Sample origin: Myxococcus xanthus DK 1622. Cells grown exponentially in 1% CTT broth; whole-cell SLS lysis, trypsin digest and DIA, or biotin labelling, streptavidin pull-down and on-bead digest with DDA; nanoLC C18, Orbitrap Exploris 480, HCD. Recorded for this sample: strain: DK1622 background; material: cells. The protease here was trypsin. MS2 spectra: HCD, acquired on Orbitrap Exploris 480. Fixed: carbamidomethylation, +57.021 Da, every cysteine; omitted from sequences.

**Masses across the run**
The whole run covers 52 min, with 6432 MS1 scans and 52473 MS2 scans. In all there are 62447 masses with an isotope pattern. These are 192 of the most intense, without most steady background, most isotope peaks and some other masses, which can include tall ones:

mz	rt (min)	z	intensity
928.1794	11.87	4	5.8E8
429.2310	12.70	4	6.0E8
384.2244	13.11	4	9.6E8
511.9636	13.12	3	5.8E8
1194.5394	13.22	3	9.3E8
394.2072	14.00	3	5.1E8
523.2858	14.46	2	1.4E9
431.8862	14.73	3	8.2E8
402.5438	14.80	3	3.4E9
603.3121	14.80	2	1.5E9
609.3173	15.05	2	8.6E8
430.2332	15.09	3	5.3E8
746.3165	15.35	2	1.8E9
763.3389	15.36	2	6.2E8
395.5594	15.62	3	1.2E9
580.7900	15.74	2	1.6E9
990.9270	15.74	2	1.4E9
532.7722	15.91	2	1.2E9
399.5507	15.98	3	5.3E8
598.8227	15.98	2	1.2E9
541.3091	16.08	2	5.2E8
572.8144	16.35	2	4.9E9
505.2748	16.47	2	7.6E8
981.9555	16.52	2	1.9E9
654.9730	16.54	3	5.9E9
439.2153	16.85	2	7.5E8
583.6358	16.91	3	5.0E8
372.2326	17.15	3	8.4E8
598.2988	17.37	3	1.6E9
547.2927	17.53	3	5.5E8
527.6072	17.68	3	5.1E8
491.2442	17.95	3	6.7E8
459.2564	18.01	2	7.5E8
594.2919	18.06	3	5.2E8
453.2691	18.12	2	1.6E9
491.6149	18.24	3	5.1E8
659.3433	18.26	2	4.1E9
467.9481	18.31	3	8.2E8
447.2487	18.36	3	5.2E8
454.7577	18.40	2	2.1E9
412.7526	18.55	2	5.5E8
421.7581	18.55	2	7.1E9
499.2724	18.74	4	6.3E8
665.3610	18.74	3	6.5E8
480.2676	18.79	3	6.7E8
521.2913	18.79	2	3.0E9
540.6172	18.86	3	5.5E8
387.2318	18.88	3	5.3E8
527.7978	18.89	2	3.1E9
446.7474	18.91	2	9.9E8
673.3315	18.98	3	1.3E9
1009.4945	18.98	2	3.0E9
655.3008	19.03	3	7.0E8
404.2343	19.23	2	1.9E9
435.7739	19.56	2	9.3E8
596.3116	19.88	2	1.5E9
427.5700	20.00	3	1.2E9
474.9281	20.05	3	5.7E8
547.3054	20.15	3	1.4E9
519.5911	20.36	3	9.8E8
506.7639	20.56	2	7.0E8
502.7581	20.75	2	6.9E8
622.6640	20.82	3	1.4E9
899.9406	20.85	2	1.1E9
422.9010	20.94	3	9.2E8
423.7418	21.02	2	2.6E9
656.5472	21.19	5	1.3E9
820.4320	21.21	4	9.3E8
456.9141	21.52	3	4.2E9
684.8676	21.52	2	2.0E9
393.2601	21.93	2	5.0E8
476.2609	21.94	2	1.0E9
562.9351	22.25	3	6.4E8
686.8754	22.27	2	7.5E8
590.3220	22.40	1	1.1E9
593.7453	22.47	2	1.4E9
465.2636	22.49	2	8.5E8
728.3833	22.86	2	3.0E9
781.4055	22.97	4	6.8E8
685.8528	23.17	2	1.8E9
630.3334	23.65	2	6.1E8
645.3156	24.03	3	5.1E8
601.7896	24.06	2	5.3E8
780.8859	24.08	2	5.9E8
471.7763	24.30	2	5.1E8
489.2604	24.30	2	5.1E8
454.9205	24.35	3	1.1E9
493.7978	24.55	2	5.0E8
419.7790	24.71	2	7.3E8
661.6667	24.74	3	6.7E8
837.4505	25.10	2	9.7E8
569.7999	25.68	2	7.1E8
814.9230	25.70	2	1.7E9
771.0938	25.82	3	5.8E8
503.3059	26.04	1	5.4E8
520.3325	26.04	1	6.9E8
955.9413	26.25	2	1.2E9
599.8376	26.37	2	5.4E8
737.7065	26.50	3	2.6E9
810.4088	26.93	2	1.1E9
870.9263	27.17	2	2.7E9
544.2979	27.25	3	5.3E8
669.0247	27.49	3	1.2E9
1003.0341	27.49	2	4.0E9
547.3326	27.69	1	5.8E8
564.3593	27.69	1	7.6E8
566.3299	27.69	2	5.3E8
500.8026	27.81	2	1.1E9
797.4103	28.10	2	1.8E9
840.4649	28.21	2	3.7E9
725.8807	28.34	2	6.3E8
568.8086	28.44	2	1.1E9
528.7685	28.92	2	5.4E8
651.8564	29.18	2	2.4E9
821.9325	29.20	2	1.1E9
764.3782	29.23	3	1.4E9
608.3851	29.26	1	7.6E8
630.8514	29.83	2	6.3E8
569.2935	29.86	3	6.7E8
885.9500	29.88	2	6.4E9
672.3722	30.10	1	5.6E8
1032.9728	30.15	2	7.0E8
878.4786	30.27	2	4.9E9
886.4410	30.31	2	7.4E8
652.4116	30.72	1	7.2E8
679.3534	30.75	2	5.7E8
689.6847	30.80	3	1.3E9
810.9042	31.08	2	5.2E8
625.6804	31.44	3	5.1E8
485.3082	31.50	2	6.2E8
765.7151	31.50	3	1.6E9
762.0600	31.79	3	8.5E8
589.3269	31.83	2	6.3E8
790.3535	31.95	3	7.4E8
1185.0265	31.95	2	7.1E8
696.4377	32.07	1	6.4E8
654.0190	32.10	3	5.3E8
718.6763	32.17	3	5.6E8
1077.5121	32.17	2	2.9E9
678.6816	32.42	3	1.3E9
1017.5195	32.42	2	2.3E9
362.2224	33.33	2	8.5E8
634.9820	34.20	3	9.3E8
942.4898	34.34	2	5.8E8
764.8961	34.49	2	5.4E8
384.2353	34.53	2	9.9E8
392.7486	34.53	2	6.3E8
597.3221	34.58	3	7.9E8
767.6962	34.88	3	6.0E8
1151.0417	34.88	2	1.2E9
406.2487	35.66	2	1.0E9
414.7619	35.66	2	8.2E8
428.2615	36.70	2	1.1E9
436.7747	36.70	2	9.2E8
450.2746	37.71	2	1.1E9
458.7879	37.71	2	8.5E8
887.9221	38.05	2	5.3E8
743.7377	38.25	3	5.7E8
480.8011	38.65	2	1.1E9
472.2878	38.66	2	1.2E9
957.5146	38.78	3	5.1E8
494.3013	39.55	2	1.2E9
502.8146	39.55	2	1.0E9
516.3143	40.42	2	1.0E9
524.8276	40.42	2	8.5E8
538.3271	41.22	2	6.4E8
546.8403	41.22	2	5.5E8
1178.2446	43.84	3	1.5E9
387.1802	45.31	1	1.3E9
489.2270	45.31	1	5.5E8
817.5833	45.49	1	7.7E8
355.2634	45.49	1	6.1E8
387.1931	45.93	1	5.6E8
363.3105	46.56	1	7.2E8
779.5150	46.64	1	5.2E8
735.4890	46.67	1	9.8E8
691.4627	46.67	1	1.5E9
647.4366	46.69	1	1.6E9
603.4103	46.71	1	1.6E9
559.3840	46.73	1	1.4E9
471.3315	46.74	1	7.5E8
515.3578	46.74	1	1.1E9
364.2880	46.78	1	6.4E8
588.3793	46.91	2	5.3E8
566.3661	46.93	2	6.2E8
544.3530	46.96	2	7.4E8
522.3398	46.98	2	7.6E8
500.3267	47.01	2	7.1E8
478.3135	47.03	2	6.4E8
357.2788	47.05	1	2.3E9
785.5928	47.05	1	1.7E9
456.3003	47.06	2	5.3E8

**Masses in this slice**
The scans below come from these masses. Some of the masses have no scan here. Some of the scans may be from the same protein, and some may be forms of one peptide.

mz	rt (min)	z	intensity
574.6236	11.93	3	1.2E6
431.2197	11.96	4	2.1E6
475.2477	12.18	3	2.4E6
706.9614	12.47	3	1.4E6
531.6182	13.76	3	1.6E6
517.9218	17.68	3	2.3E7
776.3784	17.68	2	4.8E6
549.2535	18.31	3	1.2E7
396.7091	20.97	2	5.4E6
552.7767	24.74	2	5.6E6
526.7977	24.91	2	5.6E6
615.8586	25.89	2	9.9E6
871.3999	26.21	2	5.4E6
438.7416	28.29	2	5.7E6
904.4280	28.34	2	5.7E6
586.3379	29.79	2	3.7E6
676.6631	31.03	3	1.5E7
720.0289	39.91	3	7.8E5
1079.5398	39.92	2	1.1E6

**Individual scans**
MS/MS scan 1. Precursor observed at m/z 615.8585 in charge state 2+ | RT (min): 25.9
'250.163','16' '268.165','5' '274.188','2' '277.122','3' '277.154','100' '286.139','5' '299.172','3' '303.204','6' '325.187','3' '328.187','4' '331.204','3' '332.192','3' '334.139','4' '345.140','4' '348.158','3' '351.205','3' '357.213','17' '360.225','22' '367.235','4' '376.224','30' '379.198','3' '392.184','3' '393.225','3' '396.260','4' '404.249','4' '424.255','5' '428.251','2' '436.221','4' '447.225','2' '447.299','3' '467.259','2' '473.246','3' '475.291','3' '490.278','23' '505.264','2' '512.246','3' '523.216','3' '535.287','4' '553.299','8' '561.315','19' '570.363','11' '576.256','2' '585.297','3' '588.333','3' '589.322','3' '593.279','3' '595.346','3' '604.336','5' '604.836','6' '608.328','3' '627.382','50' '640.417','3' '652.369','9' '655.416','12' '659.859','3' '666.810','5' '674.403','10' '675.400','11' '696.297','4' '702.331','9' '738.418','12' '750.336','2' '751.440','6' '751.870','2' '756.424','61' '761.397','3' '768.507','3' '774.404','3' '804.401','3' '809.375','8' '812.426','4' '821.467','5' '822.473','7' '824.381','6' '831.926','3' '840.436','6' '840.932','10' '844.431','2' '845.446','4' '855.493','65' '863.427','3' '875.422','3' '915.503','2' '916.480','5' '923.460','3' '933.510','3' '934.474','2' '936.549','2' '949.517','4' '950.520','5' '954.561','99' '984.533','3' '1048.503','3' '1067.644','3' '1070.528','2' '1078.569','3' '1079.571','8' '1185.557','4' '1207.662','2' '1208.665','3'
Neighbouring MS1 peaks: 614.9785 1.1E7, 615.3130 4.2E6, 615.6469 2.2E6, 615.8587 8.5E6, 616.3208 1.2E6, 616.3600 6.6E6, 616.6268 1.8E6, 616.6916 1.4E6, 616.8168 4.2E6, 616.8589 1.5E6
Annotated peaks: y3 (303.204), y4 (360.225), y6 (570.363), y7 (627.382), y8 (756.424), y9 (855.493), y9++ (428.251), y10 (954.561), y11 (1067.644), b2 (277.154), b3 (376.224), b4 (475.291), b5 (604.336), y8-H2O (738.418), y10-H2O (936.549), a4 (447.299), int GPI (268.165), int VEG (286.139), int GPIG (325.187), int VVE (328.187), int PIGV (367.235), int PIGVG (424.255)
Peptide: YIVVEGPIGVGK
Estimated confidence: 99%
From: Deoxynucleoside kinase family protein (MXAN_2054, Q1DAP0)
Likely co-fragmented peptide: YGTDAQKEQFLAPFAR, 3+, precursor 614.64. Ions: y3 (393.225), y4 (490.278), y5 (561.315), y7 (821.467), y9 (1078.569)

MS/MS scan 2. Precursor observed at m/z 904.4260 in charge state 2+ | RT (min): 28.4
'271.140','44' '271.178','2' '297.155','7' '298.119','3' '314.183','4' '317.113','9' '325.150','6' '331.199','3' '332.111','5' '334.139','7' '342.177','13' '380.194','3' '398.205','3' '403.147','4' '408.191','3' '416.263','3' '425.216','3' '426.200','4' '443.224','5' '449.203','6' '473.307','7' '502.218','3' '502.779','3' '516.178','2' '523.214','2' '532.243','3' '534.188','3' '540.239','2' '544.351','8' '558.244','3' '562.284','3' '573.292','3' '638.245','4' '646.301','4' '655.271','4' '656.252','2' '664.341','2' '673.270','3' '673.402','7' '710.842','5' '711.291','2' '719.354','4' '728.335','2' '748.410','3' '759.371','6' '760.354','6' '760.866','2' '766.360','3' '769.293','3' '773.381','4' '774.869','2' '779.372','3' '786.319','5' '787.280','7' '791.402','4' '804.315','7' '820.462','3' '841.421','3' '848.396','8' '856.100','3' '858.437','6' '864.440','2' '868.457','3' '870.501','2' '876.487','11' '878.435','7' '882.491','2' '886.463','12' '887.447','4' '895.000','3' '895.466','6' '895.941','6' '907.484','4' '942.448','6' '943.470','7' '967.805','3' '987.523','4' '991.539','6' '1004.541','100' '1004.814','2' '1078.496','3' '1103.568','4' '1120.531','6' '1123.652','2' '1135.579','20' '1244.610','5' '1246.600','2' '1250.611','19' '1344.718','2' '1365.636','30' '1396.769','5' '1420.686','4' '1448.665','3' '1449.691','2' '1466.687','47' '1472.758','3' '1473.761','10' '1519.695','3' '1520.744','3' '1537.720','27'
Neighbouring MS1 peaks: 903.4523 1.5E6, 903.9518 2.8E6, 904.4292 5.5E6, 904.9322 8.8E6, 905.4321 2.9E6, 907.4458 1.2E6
Annotated peaks: y4 (473.307), y5 (544.351), y7 (820.462), y8 (907.484), y9 (1004.541), y9++ (502.779), y10 (1135.579), y11 (1250.611), y12 (1365.636), y13 (1466.687), y14 (1537.720), b3 (271.140), b4 (342.177), b5 (443.224), b6 (558.244), b7 (673.270), b8 (804.315), y9-NH3 (987.523), y13-H2O (1448.665), y14-H2O (1519.695), y14-H2O++ (760.354), b4-NH3 (325.150), b5-H2O (425.216), b5-NH3 (426.200), b6-H2O (540.239), b7-H2O (655.271), b7-NH3 (656.252), b8-H2O (786.319), b8-NH3 (787.280), a4 (314.183), int TDD (332.111), int ATDD (403.147), int PSFEA (532.243)
Peptide: GNVATDDMPSFEANLVK
Estimated confidence: 98%
From: RNA polymerase sigma-54 factor (rpoN, Q1DDF1)
Likely co-fragmented peptide: VAYDISSKPPATIEWE, 2+, precursor 903.45. Ions: y2 (334.139), b4 (449.203), b5 (562.284), b8 (864.440), y11 (1244.610), b14 (1472.758)

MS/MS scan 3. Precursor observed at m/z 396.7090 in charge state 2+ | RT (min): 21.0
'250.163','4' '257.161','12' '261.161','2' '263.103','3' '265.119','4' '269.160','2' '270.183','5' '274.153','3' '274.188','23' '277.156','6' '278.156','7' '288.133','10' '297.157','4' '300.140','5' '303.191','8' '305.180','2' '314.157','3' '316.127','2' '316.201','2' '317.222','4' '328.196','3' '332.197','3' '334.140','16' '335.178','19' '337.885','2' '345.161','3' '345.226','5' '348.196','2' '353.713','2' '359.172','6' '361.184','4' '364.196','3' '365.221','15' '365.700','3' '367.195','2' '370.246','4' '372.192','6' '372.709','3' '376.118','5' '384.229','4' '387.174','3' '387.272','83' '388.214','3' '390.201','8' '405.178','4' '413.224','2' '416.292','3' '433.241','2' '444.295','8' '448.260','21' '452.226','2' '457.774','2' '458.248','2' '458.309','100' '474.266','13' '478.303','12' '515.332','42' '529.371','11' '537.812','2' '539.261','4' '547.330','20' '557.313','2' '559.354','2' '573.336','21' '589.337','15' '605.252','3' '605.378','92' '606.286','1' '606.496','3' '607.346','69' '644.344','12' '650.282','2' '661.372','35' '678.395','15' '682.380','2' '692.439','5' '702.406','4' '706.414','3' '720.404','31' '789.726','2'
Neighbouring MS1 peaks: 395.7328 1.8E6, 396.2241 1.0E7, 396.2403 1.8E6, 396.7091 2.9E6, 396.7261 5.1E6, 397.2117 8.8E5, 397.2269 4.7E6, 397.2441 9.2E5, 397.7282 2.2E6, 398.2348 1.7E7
Annotated peaks: y2 (278.156), y3 (335.178), y4 (448.260), y5 (547.330), y6 (661.372), b3 (345.161), b4 (458.248), y6-NH3 (644.344)
Peptide: MNVLGMK
Estimated confidence: 90%
From: Transport permease protein (BHS09_02810, A0AAE6FVB4)

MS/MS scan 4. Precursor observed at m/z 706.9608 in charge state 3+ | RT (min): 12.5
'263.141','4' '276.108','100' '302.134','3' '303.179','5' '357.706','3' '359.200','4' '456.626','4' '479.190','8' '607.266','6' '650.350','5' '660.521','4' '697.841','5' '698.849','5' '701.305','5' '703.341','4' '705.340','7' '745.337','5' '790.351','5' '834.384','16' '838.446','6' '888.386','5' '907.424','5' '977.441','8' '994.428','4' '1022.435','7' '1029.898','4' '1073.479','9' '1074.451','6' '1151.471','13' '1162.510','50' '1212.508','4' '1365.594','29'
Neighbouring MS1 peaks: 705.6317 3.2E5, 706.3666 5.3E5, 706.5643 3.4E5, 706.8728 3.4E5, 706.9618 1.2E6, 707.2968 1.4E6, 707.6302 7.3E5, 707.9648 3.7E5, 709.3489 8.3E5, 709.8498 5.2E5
Annotated peaks: nothing assigned
Peptide: unassigned

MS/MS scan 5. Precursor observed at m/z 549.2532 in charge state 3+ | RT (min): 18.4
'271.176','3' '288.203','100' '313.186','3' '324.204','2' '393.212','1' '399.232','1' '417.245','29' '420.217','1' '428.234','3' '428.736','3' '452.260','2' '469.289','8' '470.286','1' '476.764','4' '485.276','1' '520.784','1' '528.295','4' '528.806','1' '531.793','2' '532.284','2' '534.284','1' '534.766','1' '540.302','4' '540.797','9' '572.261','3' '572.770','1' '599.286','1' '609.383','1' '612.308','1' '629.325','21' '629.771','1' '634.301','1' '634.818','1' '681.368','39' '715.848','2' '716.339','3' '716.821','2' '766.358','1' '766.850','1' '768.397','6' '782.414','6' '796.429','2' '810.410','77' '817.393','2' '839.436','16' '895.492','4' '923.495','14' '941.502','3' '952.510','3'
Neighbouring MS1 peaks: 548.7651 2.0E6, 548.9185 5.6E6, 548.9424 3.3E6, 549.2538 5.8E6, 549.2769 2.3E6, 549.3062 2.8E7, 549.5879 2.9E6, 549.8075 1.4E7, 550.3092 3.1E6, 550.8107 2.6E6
Annotated peaks: y13++ (716.339)
Peptide: DVAEDIGMHESTVSR
Estimated confidence: 55%
From: RNA polymerase sigma-54 factor (rpoN, Q1DDF1), if the peptide is right

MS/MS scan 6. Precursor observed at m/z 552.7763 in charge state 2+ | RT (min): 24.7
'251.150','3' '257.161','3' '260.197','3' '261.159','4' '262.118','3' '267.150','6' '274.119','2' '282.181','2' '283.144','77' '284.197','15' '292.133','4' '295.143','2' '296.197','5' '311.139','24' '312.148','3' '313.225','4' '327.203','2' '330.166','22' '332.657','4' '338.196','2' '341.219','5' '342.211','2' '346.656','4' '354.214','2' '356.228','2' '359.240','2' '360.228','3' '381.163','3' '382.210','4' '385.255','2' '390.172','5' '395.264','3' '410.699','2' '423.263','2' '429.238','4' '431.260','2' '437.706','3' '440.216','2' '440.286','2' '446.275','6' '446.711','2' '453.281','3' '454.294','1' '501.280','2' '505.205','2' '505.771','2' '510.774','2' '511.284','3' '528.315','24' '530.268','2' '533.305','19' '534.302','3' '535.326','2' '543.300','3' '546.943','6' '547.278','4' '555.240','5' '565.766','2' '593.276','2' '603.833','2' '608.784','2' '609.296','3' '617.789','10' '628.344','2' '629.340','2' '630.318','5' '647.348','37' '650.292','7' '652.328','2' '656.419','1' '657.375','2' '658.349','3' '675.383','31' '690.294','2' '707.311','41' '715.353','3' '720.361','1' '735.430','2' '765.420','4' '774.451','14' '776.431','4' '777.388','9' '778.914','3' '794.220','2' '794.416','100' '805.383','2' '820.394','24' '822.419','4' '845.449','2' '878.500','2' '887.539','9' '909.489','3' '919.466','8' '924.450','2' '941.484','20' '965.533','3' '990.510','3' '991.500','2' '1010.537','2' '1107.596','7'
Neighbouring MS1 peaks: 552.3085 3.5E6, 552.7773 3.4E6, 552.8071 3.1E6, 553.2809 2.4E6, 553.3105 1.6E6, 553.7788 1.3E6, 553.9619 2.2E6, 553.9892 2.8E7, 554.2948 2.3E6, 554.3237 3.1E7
Annotated peaks: y3 (359.240), y4 (446.275), y5 (533.305), y6 (647.348), y7 (794.416), y8 (941.484), b2 (311.139), y3-NH3 (342.211), y6-H2O (629.340), y6-NH3 (630.318), y7-NH3 (777.388), y8-NH3 (924.450), a2 (283.144), int FN (262.118), int FF-CO (267.150), int FF (295.143)
Peptide: YFFNSSIAR
Estimated confidence: 99%
From: RNA polymerase sigma-54 factor (rpoN, Q1DDF1)
Likely co-fragmented peptide: SELVFPANVK, 2+, precursor 552.31. Ions: b3 (330.166), b4 (429.238), y4 (431.260), y5 (528.315), y6 (675.383), y7 (774.451), y8 (887.539)

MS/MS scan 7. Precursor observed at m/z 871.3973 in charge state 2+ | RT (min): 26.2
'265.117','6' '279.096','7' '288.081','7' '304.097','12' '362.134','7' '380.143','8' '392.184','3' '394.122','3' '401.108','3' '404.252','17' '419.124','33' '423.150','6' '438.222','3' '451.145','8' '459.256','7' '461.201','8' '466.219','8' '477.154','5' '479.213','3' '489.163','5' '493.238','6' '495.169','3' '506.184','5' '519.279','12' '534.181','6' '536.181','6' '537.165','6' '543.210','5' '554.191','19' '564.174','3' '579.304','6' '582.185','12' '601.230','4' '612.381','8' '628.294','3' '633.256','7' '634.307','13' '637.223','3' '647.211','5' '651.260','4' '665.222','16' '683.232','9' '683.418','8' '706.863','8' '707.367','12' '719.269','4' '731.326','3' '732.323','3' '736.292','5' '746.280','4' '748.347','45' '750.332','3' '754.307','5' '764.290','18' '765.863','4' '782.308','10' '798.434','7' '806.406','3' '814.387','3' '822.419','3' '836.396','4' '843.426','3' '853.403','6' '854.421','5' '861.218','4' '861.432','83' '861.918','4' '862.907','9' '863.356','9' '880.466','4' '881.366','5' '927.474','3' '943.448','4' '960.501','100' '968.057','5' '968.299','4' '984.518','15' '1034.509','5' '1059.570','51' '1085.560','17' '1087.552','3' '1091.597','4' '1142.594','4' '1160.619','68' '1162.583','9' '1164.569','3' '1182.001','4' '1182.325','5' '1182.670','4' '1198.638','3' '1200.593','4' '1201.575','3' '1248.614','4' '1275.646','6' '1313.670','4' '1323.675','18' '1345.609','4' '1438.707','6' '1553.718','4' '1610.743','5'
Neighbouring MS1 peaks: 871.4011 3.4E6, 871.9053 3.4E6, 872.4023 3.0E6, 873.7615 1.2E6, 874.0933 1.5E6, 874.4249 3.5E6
Annotated peaks: y4 (404.252), y5 (519.279), y6 (634.307), y7 (748.347), y8 (861.432), y9 (960.501), y10 (1059.570), y11 (1160.619), y12 (1323.675), y13 (1438.707), y14 (1553.718), y15 (1610.743), b3 (304.097), b4 (419.124), b5 (582.185), b6 (683.232), b7 (782.308), b8 (881.366), y7-NH3 (731.326), y8-H2O (843.426), y11-H2O (1142.594), b4-H2O (401.108), b5-H2O (564.174), b6-H2O (665.222), b7-H2O (764.290), b8-H2O (863.356), a5 (554.191), a7 (754.307), int YT (265.117), int DY (279.096), int GDD (288.081), int DYT-H2O (362.134), int DYT (380.143), int DDY (394.122), int GDDY (451.145), int DYTV (479.213), int DDYT (495.169)
Peptide: MGDDYTVVLNDDGLSK
Estimated confidence: 99%
From: RNA polymerase sigma-54 factor (rpoN, Q1DDF1)

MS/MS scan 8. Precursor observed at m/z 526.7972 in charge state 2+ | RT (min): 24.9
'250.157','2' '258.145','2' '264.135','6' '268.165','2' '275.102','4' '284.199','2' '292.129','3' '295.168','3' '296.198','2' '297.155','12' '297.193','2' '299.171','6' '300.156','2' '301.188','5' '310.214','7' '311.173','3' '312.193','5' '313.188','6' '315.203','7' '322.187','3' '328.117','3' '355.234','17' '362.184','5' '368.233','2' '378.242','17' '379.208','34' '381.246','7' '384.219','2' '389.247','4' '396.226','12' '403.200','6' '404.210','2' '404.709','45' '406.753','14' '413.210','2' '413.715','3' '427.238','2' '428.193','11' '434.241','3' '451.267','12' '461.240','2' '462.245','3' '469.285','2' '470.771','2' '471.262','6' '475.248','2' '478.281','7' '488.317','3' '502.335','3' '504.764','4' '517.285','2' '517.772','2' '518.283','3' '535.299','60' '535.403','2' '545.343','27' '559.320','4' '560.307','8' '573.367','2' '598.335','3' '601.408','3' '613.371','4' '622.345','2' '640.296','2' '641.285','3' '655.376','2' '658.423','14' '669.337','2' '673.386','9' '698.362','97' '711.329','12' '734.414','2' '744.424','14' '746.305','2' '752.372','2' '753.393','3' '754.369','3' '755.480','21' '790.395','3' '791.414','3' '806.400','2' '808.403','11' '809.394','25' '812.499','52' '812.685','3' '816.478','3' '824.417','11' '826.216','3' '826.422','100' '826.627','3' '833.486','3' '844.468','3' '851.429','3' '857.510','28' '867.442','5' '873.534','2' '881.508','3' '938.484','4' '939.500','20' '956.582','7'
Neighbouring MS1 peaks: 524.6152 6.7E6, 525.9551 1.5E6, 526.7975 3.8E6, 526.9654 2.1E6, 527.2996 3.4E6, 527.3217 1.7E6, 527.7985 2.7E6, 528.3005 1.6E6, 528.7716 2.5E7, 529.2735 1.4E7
Annotated peaks: nothing assigned
Peptide: unidentified

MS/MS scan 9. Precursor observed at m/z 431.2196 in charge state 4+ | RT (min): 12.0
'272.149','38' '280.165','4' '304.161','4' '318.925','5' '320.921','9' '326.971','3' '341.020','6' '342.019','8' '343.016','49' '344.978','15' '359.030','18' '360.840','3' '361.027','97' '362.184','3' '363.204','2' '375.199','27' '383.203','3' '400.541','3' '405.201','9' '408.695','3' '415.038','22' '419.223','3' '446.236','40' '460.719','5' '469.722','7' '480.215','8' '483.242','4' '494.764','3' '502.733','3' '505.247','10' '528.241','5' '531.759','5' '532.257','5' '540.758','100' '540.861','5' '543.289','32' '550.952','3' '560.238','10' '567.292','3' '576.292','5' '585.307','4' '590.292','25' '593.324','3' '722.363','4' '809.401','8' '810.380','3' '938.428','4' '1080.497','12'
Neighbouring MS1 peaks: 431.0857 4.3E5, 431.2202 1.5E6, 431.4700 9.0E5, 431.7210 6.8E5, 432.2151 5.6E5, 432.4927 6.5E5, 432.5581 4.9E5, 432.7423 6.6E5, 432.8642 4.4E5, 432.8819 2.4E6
Annotated peaks: y2 (304.161), y3 (375.199), y4 (446.236), y5 (543.289), y5++ (272.149), y15+++ (550.952), b7++ (383.203), b9++ (483.242), b10 (1080.497), b10++ (540.758), b10+++ (360.840), b11++ (590.292), b10-H2O++ (531.759), b10-H2O++ isotope (532.257)
Peptide: AAESHLRAEDVPAAER
Estimated confidence: 99%
From: Uncharacterized protein (MXAN_4968, Q1D2J9)

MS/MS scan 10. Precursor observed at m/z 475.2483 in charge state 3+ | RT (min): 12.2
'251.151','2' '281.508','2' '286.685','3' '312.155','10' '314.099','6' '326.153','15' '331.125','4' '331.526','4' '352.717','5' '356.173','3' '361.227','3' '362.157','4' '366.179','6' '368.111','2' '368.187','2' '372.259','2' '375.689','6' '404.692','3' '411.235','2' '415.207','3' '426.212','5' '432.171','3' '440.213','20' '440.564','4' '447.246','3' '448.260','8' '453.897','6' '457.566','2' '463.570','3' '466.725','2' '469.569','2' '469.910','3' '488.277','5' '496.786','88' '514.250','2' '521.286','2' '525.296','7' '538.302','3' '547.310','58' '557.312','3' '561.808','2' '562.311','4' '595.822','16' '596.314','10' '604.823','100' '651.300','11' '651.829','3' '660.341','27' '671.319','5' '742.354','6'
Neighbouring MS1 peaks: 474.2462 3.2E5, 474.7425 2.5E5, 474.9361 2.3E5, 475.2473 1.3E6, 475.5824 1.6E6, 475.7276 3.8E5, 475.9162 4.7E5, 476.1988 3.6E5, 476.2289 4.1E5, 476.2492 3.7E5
Annotated peaks: y6++ (361.227), y8++ (448.260), y9++ (496.786), y10++ (547.310), y11++ (604.823), b3 (331.125), b4 (432.171), y6-NH3++ (352.717), y9-NH3++ (488.277), y10-H2O++ (538.302), y11-H2O++ (595.822), y11-NH3++ (596.314), y12-NH3++ (660.341), b3-NH3 (314.099), precursor-NH3+++ (469.569)
Peptide: SQDTPSSPPRVPR
Estimated confidence: 90%
From: Uncharacterized protein (MXAN_4968, Q1D2J9)

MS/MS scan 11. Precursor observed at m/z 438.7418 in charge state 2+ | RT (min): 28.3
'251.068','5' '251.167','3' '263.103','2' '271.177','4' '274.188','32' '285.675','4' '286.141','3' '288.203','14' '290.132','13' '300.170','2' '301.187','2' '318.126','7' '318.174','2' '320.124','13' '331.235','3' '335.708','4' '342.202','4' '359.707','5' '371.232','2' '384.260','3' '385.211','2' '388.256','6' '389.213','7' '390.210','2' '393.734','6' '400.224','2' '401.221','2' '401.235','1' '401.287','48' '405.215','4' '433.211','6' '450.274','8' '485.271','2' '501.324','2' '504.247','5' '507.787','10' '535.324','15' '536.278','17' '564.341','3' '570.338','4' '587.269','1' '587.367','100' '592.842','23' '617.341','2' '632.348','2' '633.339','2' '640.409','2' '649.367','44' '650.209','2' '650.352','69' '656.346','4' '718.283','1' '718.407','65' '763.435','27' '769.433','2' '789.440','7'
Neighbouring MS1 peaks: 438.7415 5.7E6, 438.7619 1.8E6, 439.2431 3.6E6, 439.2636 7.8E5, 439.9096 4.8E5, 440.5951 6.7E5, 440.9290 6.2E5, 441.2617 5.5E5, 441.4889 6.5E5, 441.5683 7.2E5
Annotated peaks: y2 (288.203), y3 (401.287), y4 (587.367), y5 (718.407), y5++ (359.707), y6 (789.440), y2-NH3 (271.177), y3-NH3 (384.260), y4-NH3 (570.338), y4-NH3++ (285.675), int MW-CO (290.132), int WL (300.170), int MW (318.126)
Peptide: SAMWLIR
Estimated confidence: 99%
From: RNA polymerase sigma-54 factor (rpoN, Q1DDF1)
Likely co-fragmented peptide: LLDFGLAK, 2+, precursor 438.76. Ions: y3 (331.235), b3 (342.202), y4 (388.256), y5 (535.324), y6 (650.352), y7 (763.435)

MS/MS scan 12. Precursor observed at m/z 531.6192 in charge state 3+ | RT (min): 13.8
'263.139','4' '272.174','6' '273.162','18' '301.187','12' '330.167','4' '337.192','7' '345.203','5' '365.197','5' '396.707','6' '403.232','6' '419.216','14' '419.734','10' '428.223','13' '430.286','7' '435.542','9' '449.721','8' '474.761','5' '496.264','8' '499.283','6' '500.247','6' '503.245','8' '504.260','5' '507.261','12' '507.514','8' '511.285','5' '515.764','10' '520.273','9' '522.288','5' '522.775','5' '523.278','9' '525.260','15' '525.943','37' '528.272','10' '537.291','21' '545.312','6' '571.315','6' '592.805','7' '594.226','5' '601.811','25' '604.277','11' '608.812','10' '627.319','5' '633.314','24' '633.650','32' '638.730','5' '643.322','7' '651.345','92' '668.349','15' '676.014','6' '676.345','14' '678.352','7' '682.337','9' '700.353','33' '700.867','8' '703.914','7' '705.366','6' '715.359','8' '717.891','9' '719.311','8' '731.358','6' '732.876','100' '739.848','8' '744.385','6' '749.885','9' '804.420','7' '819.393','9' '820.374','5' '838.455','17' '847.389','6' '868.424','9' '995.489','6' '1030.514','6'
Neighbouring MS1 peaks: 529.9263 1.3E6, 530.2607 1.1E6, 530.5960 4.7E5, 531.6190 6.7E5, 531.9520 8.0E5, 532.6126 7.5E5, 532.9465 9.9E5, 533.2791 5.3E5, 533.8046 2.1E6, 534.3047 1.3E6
Annotated peaks: y3 (430.286), y4 (545.312), y4++ (273.162), y9++ (537.291), y10++ (601.811), y11++ (651.345), y12++ (732.876), b4 (520.273), y5-NH3 (643.322), y10-H2O++ (592.805), b4-NH3 (503.245), b9-H2O (1030.514), b9-H2O++ (515.764), b12-H2O++ (700.867), precursor-NH3+++ (525.943), int YV (263.139), int VET (330.167)
Peptide: KYVETQLADDRVR
Estimated confidence: 99%
From: Uncharacterized protein (MXAN_4968, Q1D2J9)

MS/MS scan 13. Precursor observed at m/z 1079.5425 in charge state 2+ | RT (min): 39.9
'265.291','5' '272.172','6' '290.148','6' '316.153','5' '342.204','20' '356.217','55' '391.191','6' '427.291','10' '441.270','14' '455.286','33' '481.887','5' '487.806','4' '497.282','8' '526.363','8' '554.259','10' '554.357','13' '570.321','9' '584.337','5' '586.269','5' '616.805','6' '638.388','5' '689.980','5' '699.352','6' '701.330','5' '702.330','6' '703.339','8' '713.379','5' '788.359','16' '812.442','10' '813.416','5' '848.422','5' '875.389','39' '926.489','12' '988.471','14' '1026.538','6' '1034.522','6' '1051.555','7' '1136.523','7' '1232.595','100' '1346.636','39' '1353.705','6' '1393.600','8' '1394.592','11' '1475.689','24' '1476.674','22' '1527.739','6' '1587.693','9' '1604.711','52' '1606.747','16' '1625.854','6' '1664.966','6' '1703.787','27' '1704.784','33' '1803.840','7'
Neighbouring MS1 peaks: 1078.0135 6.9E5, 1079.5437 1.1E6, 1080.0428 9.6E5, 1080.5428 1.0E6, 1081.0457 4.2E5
Annotated peaks: y2 (290.148), y3 (391.191), y4 (554.259), y5 (701.330), y6 (788.359), y7 (875.389), y8 (988.471), y10 (1232.595), y10++ (616.805), y11 (1346.636), y12 (1475.689), y13 (1604.711), y14 (1703.787), b3 (356.217), b4 (455.286), b5 (554.357), b7 (812.442), b8 (926.489), y13-NH3 (1587.693), b12-NH3 (1353.705), a4 (427.291), a5 (526.363), int LEV (342.204), int LEVV (441.270), y14 isotope (1704.784)
Peptide: ILEVVEENPFLSSFYTDR
Estimated confidence: 99%
From: Deoxynucleoside kinase family protein (MXAN_2054, Q1DAP0)

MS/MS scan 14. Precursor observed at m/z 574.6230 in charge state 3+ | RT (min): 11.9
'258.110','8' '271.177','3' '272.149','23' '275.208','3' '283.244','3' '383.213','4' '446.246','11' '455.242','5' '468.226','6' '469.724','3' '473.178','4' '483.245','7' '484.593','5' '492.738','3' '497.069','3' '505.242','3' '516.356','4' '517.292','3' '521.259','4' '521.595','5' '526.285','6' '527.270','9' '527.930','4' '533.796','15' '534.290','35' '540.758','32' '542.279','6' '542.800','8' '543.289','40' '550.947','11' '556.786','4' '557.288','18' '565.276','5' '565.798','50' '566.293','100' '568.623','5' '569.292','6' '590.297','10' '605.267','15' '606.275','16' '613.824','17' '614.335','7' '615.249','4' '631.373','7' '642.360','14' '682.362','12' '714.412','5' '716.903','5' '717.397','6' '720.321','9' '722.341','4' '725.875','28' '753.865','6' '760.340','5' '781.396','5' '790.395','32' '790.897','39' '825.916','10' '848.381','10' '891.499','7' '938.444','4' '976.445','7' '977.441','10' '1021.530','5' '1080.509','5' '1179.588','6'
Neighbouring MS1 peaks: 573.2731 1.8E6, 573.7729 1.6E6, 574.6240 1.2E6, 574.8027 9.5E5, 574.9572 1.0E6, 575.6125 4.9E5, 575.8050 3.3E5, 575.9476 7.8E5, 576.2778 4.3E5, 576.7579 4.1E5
The same neutral mass as scan 9, in a different charge state and at about the same time. Recurring here: scan 9's b9++, b10, b10++, b11++, y5, y5++ and y15+++.
Annotated peaks: y5 (543.289), y5++ (272.149), y6 (642.360), y10++ (557.288), y11++ (613.824), y12++ (682.362), y13++ (725.875), y14++ (790.395), y14+++ (527.270), y15++ (825.916), y15+++ (550.947), b9++ (483.245), b10 (1080.509), b10++ (540.758), b11 (1179.588), b11++ (590.297), y14-H2O++ (781.396), precursor-H2O+++ (568.623), y14++ isotope (790.897)
Peptide: AAESHLRAEDVPAAER
Estimated confidence: 99%
From: Uncharacterized protein (MXAN_4968, Q1D2J9)

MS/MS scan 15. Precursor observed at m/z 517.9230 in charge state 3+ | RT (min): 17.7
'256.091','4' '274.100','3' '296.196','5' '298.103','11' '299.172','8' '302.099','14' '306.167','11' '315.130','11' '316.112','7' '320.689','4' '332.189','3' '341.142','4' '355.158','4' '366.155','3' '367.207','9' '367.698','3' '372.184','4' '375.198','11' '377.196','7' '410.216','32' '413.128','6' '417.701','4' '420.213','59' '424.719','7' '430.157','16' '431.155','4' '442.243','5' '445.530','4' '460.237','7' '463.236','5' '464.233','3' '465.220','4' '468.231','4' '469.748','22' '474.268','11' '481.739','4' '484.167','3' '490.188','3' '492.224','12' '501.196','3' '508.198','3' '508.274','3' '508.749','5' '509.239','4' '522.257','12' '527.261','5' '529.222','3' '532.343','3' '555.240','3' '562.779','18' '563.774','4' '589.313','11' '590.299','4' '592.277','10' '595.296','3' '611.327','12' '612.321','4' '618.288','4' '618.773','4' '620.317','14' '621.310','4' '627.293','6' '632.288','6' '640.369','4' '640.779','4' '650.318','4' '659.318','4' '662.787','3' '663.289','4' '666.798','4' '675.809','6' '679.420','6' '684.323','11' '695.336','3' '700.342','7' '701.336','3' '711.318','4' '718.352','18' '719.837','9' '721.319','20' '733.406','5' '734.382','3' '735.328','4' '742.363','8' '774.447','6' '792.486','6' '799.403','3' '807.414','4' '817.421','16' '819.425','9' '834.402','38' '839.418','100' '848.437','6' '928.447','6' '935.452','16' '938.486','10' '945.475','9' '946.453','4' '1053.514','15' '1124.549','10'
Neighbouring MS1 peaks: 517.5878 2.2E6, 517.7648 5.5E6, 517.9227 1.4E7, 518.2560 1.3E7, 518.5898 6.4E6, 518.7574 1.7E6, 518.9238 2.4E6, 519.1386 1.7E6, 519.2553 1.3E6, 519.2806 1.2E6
Annotated peaks: y3 (375.198), y4 (474.268), y5 (611.327), y5++ (306.167), y6 (742.363), y7 (839.418), y7++ (420.213), y8 (938.486), y8++ (469.748), y9 (1053.514), y9++ (527.261), y10 (1124.549), y10++ (562.779), y12++ (684.323), y13++ (719.837), b3 (299.172), y12-NH3++ (675.809), b7-H2O (695.336), int EAD-H2O (298.103), int ANE (315.130), int EAD (316.112), int NEAD (430.157)
Peptide: LANEADVPMHVAER
Estimated confidence: 99%
From: RNA polymerase sigma-54 factor (rpoN, Q1DDF1)

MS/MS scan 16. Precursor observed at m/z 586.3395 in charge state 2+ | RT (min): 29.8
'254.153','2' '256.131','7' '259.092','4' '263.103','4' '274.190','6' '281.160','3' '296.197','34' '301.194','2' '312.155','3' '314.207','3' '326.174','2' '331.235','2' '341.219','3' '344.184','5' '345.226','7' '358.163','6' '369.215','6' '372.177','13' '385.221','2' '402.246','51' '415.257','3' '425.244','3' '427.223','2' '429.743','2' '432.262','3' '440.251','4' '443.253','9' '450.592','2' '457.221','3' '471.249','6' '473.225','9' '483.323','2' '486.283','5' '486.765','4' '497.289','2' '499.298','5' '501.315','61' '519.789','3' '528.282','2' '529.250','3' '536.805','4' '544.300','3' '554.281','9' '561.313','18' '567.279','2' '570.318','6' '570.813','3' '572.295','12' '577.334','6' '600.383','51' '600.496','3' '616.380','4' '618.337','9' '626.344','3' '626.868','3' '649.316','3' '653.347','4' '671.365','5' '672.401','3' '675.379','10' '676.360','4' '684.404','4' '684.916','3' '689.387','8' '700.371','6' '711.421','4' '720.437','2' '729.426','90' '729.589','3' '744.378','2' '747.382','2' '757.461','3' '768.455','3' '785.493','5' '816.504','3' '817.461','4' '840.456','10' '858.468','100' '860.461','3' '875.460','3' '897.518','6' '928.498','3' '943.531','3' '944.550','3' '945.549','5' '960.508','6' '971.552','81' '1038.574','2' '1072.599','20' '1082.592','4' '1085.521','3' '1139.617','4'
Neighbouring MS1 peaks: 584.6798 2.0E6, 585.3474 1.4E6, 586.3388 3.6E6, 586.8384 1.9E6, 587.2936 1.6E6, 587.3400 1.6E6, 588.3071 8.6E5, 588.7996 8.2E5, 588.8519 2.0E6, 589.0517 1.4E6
Annotated peaks: y2 (274.190), y3 (345.226), y4 (402.246), y5 (501.315), y6 (600.383), y7 (729.426), y8 (858.468), y8++ (429.743), y9 (971.552), y9++ (486.283), y10 (1072.599), y10++ (536.805), b3 (314.207), b4 (443.253), b5 (572.295), b6 (671.365), y4-NH3 (385.221), y7-H2O (711.421), y8-H2O (840.456), b3-H2O (296.197), b4-H2O (425.244), b5-H2O (554.281), b6-H2O (653.347), a4 (415.257), a5 (544.300), precursor-H2O++ (577.334), int EE (259.092), int TLE-H2O (326.174), int TLE (344.184), int EEV (358.163), int LEE (372.177), int LEEV (471.249), int TLEE (473.225)
Peptide: VTLEEVVGAVR
Estimated confidence: 99%
From: RNA polymerase sigma-54 factor (rpoN, Q1DDF1)

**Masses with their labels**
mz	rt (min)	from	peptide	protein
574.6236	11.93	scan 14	AAESHLRAEDVPAAER	Uncharacterized protein (Q1D2J9)
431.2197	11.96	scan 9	AAESHLRAEDVPAAER	Uncharacterized protein (Q1D2J9)
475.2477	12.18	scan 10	SQDTPSSPPRVPR	Uncharacterized protein (Q1D2J9)
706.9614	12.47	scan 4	unknown	-
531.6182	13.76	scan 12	KYVETQLADDRVR	Uncharacterized protein (Q1D2J9)
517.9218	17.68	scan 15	LANEADVPMHVAER	rpoN
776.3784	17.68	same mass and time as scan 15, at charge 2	LANEADVPMHVAER	rpoN
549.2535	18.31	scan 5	DVAEDIGMHESTVSR (uncertain)	rpoN, if the peptide is right
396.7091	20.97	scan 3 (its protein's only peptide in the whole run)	MNVLGMK	Transport permease protein (A0AAE6FVB4) (rests on one peptide)
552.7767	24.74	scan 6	YFFNSSIAR	rpoN
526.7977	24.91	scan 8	unknown	-
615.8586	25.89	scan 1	YIVVEGPIGVGK	Deoxynucleoside kinase family protein (Q1DAP0)
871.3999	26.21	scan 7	MGDDYTVVLNDDGLSK	rpoN
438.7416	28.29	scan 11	SAMWLIR	rpoN
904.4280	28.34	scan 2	GNVATDDMPSFEANLVK	rpoN
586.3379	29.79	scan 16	VTLEEVVGAVR	rpoN
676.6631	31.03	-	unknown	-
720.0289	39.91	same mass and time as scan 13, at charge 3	ILEVVEENPFLSSFYTDR	Deoxynucleoside kinase family protein (Q1DAP0)
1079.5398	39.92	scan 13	ILEVVEENPFLSSFYTDR	Deoxynucleoside kinase family protein (Q1DAP0)

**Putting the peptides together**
- Scans 1 and 13: 2 peptides of Deoxynucleoside kinase family protein (MXAN_2054, Q1DAP0). These scans cover residues 5-16 and 32-49 of its 214 residues.
- Scans 2, 6, 7, 11, 15 and 16: 6 peptides of RNA polymerase sigma-54 factor (rpoN, Q1DDF1). These scans cover residues 125-141, 192-205, 267-277, 307-322, 353-359 and 429-437 of its 505 residues. Scan 5 may belong here too.
- Scans 9, 10, 12 and 14: 3 peptides of Uncharacterized protein (MXAN_4968, Q1D2J9). These scans cover residues 2-14, 117-129 and 378-393 of its 491 residues.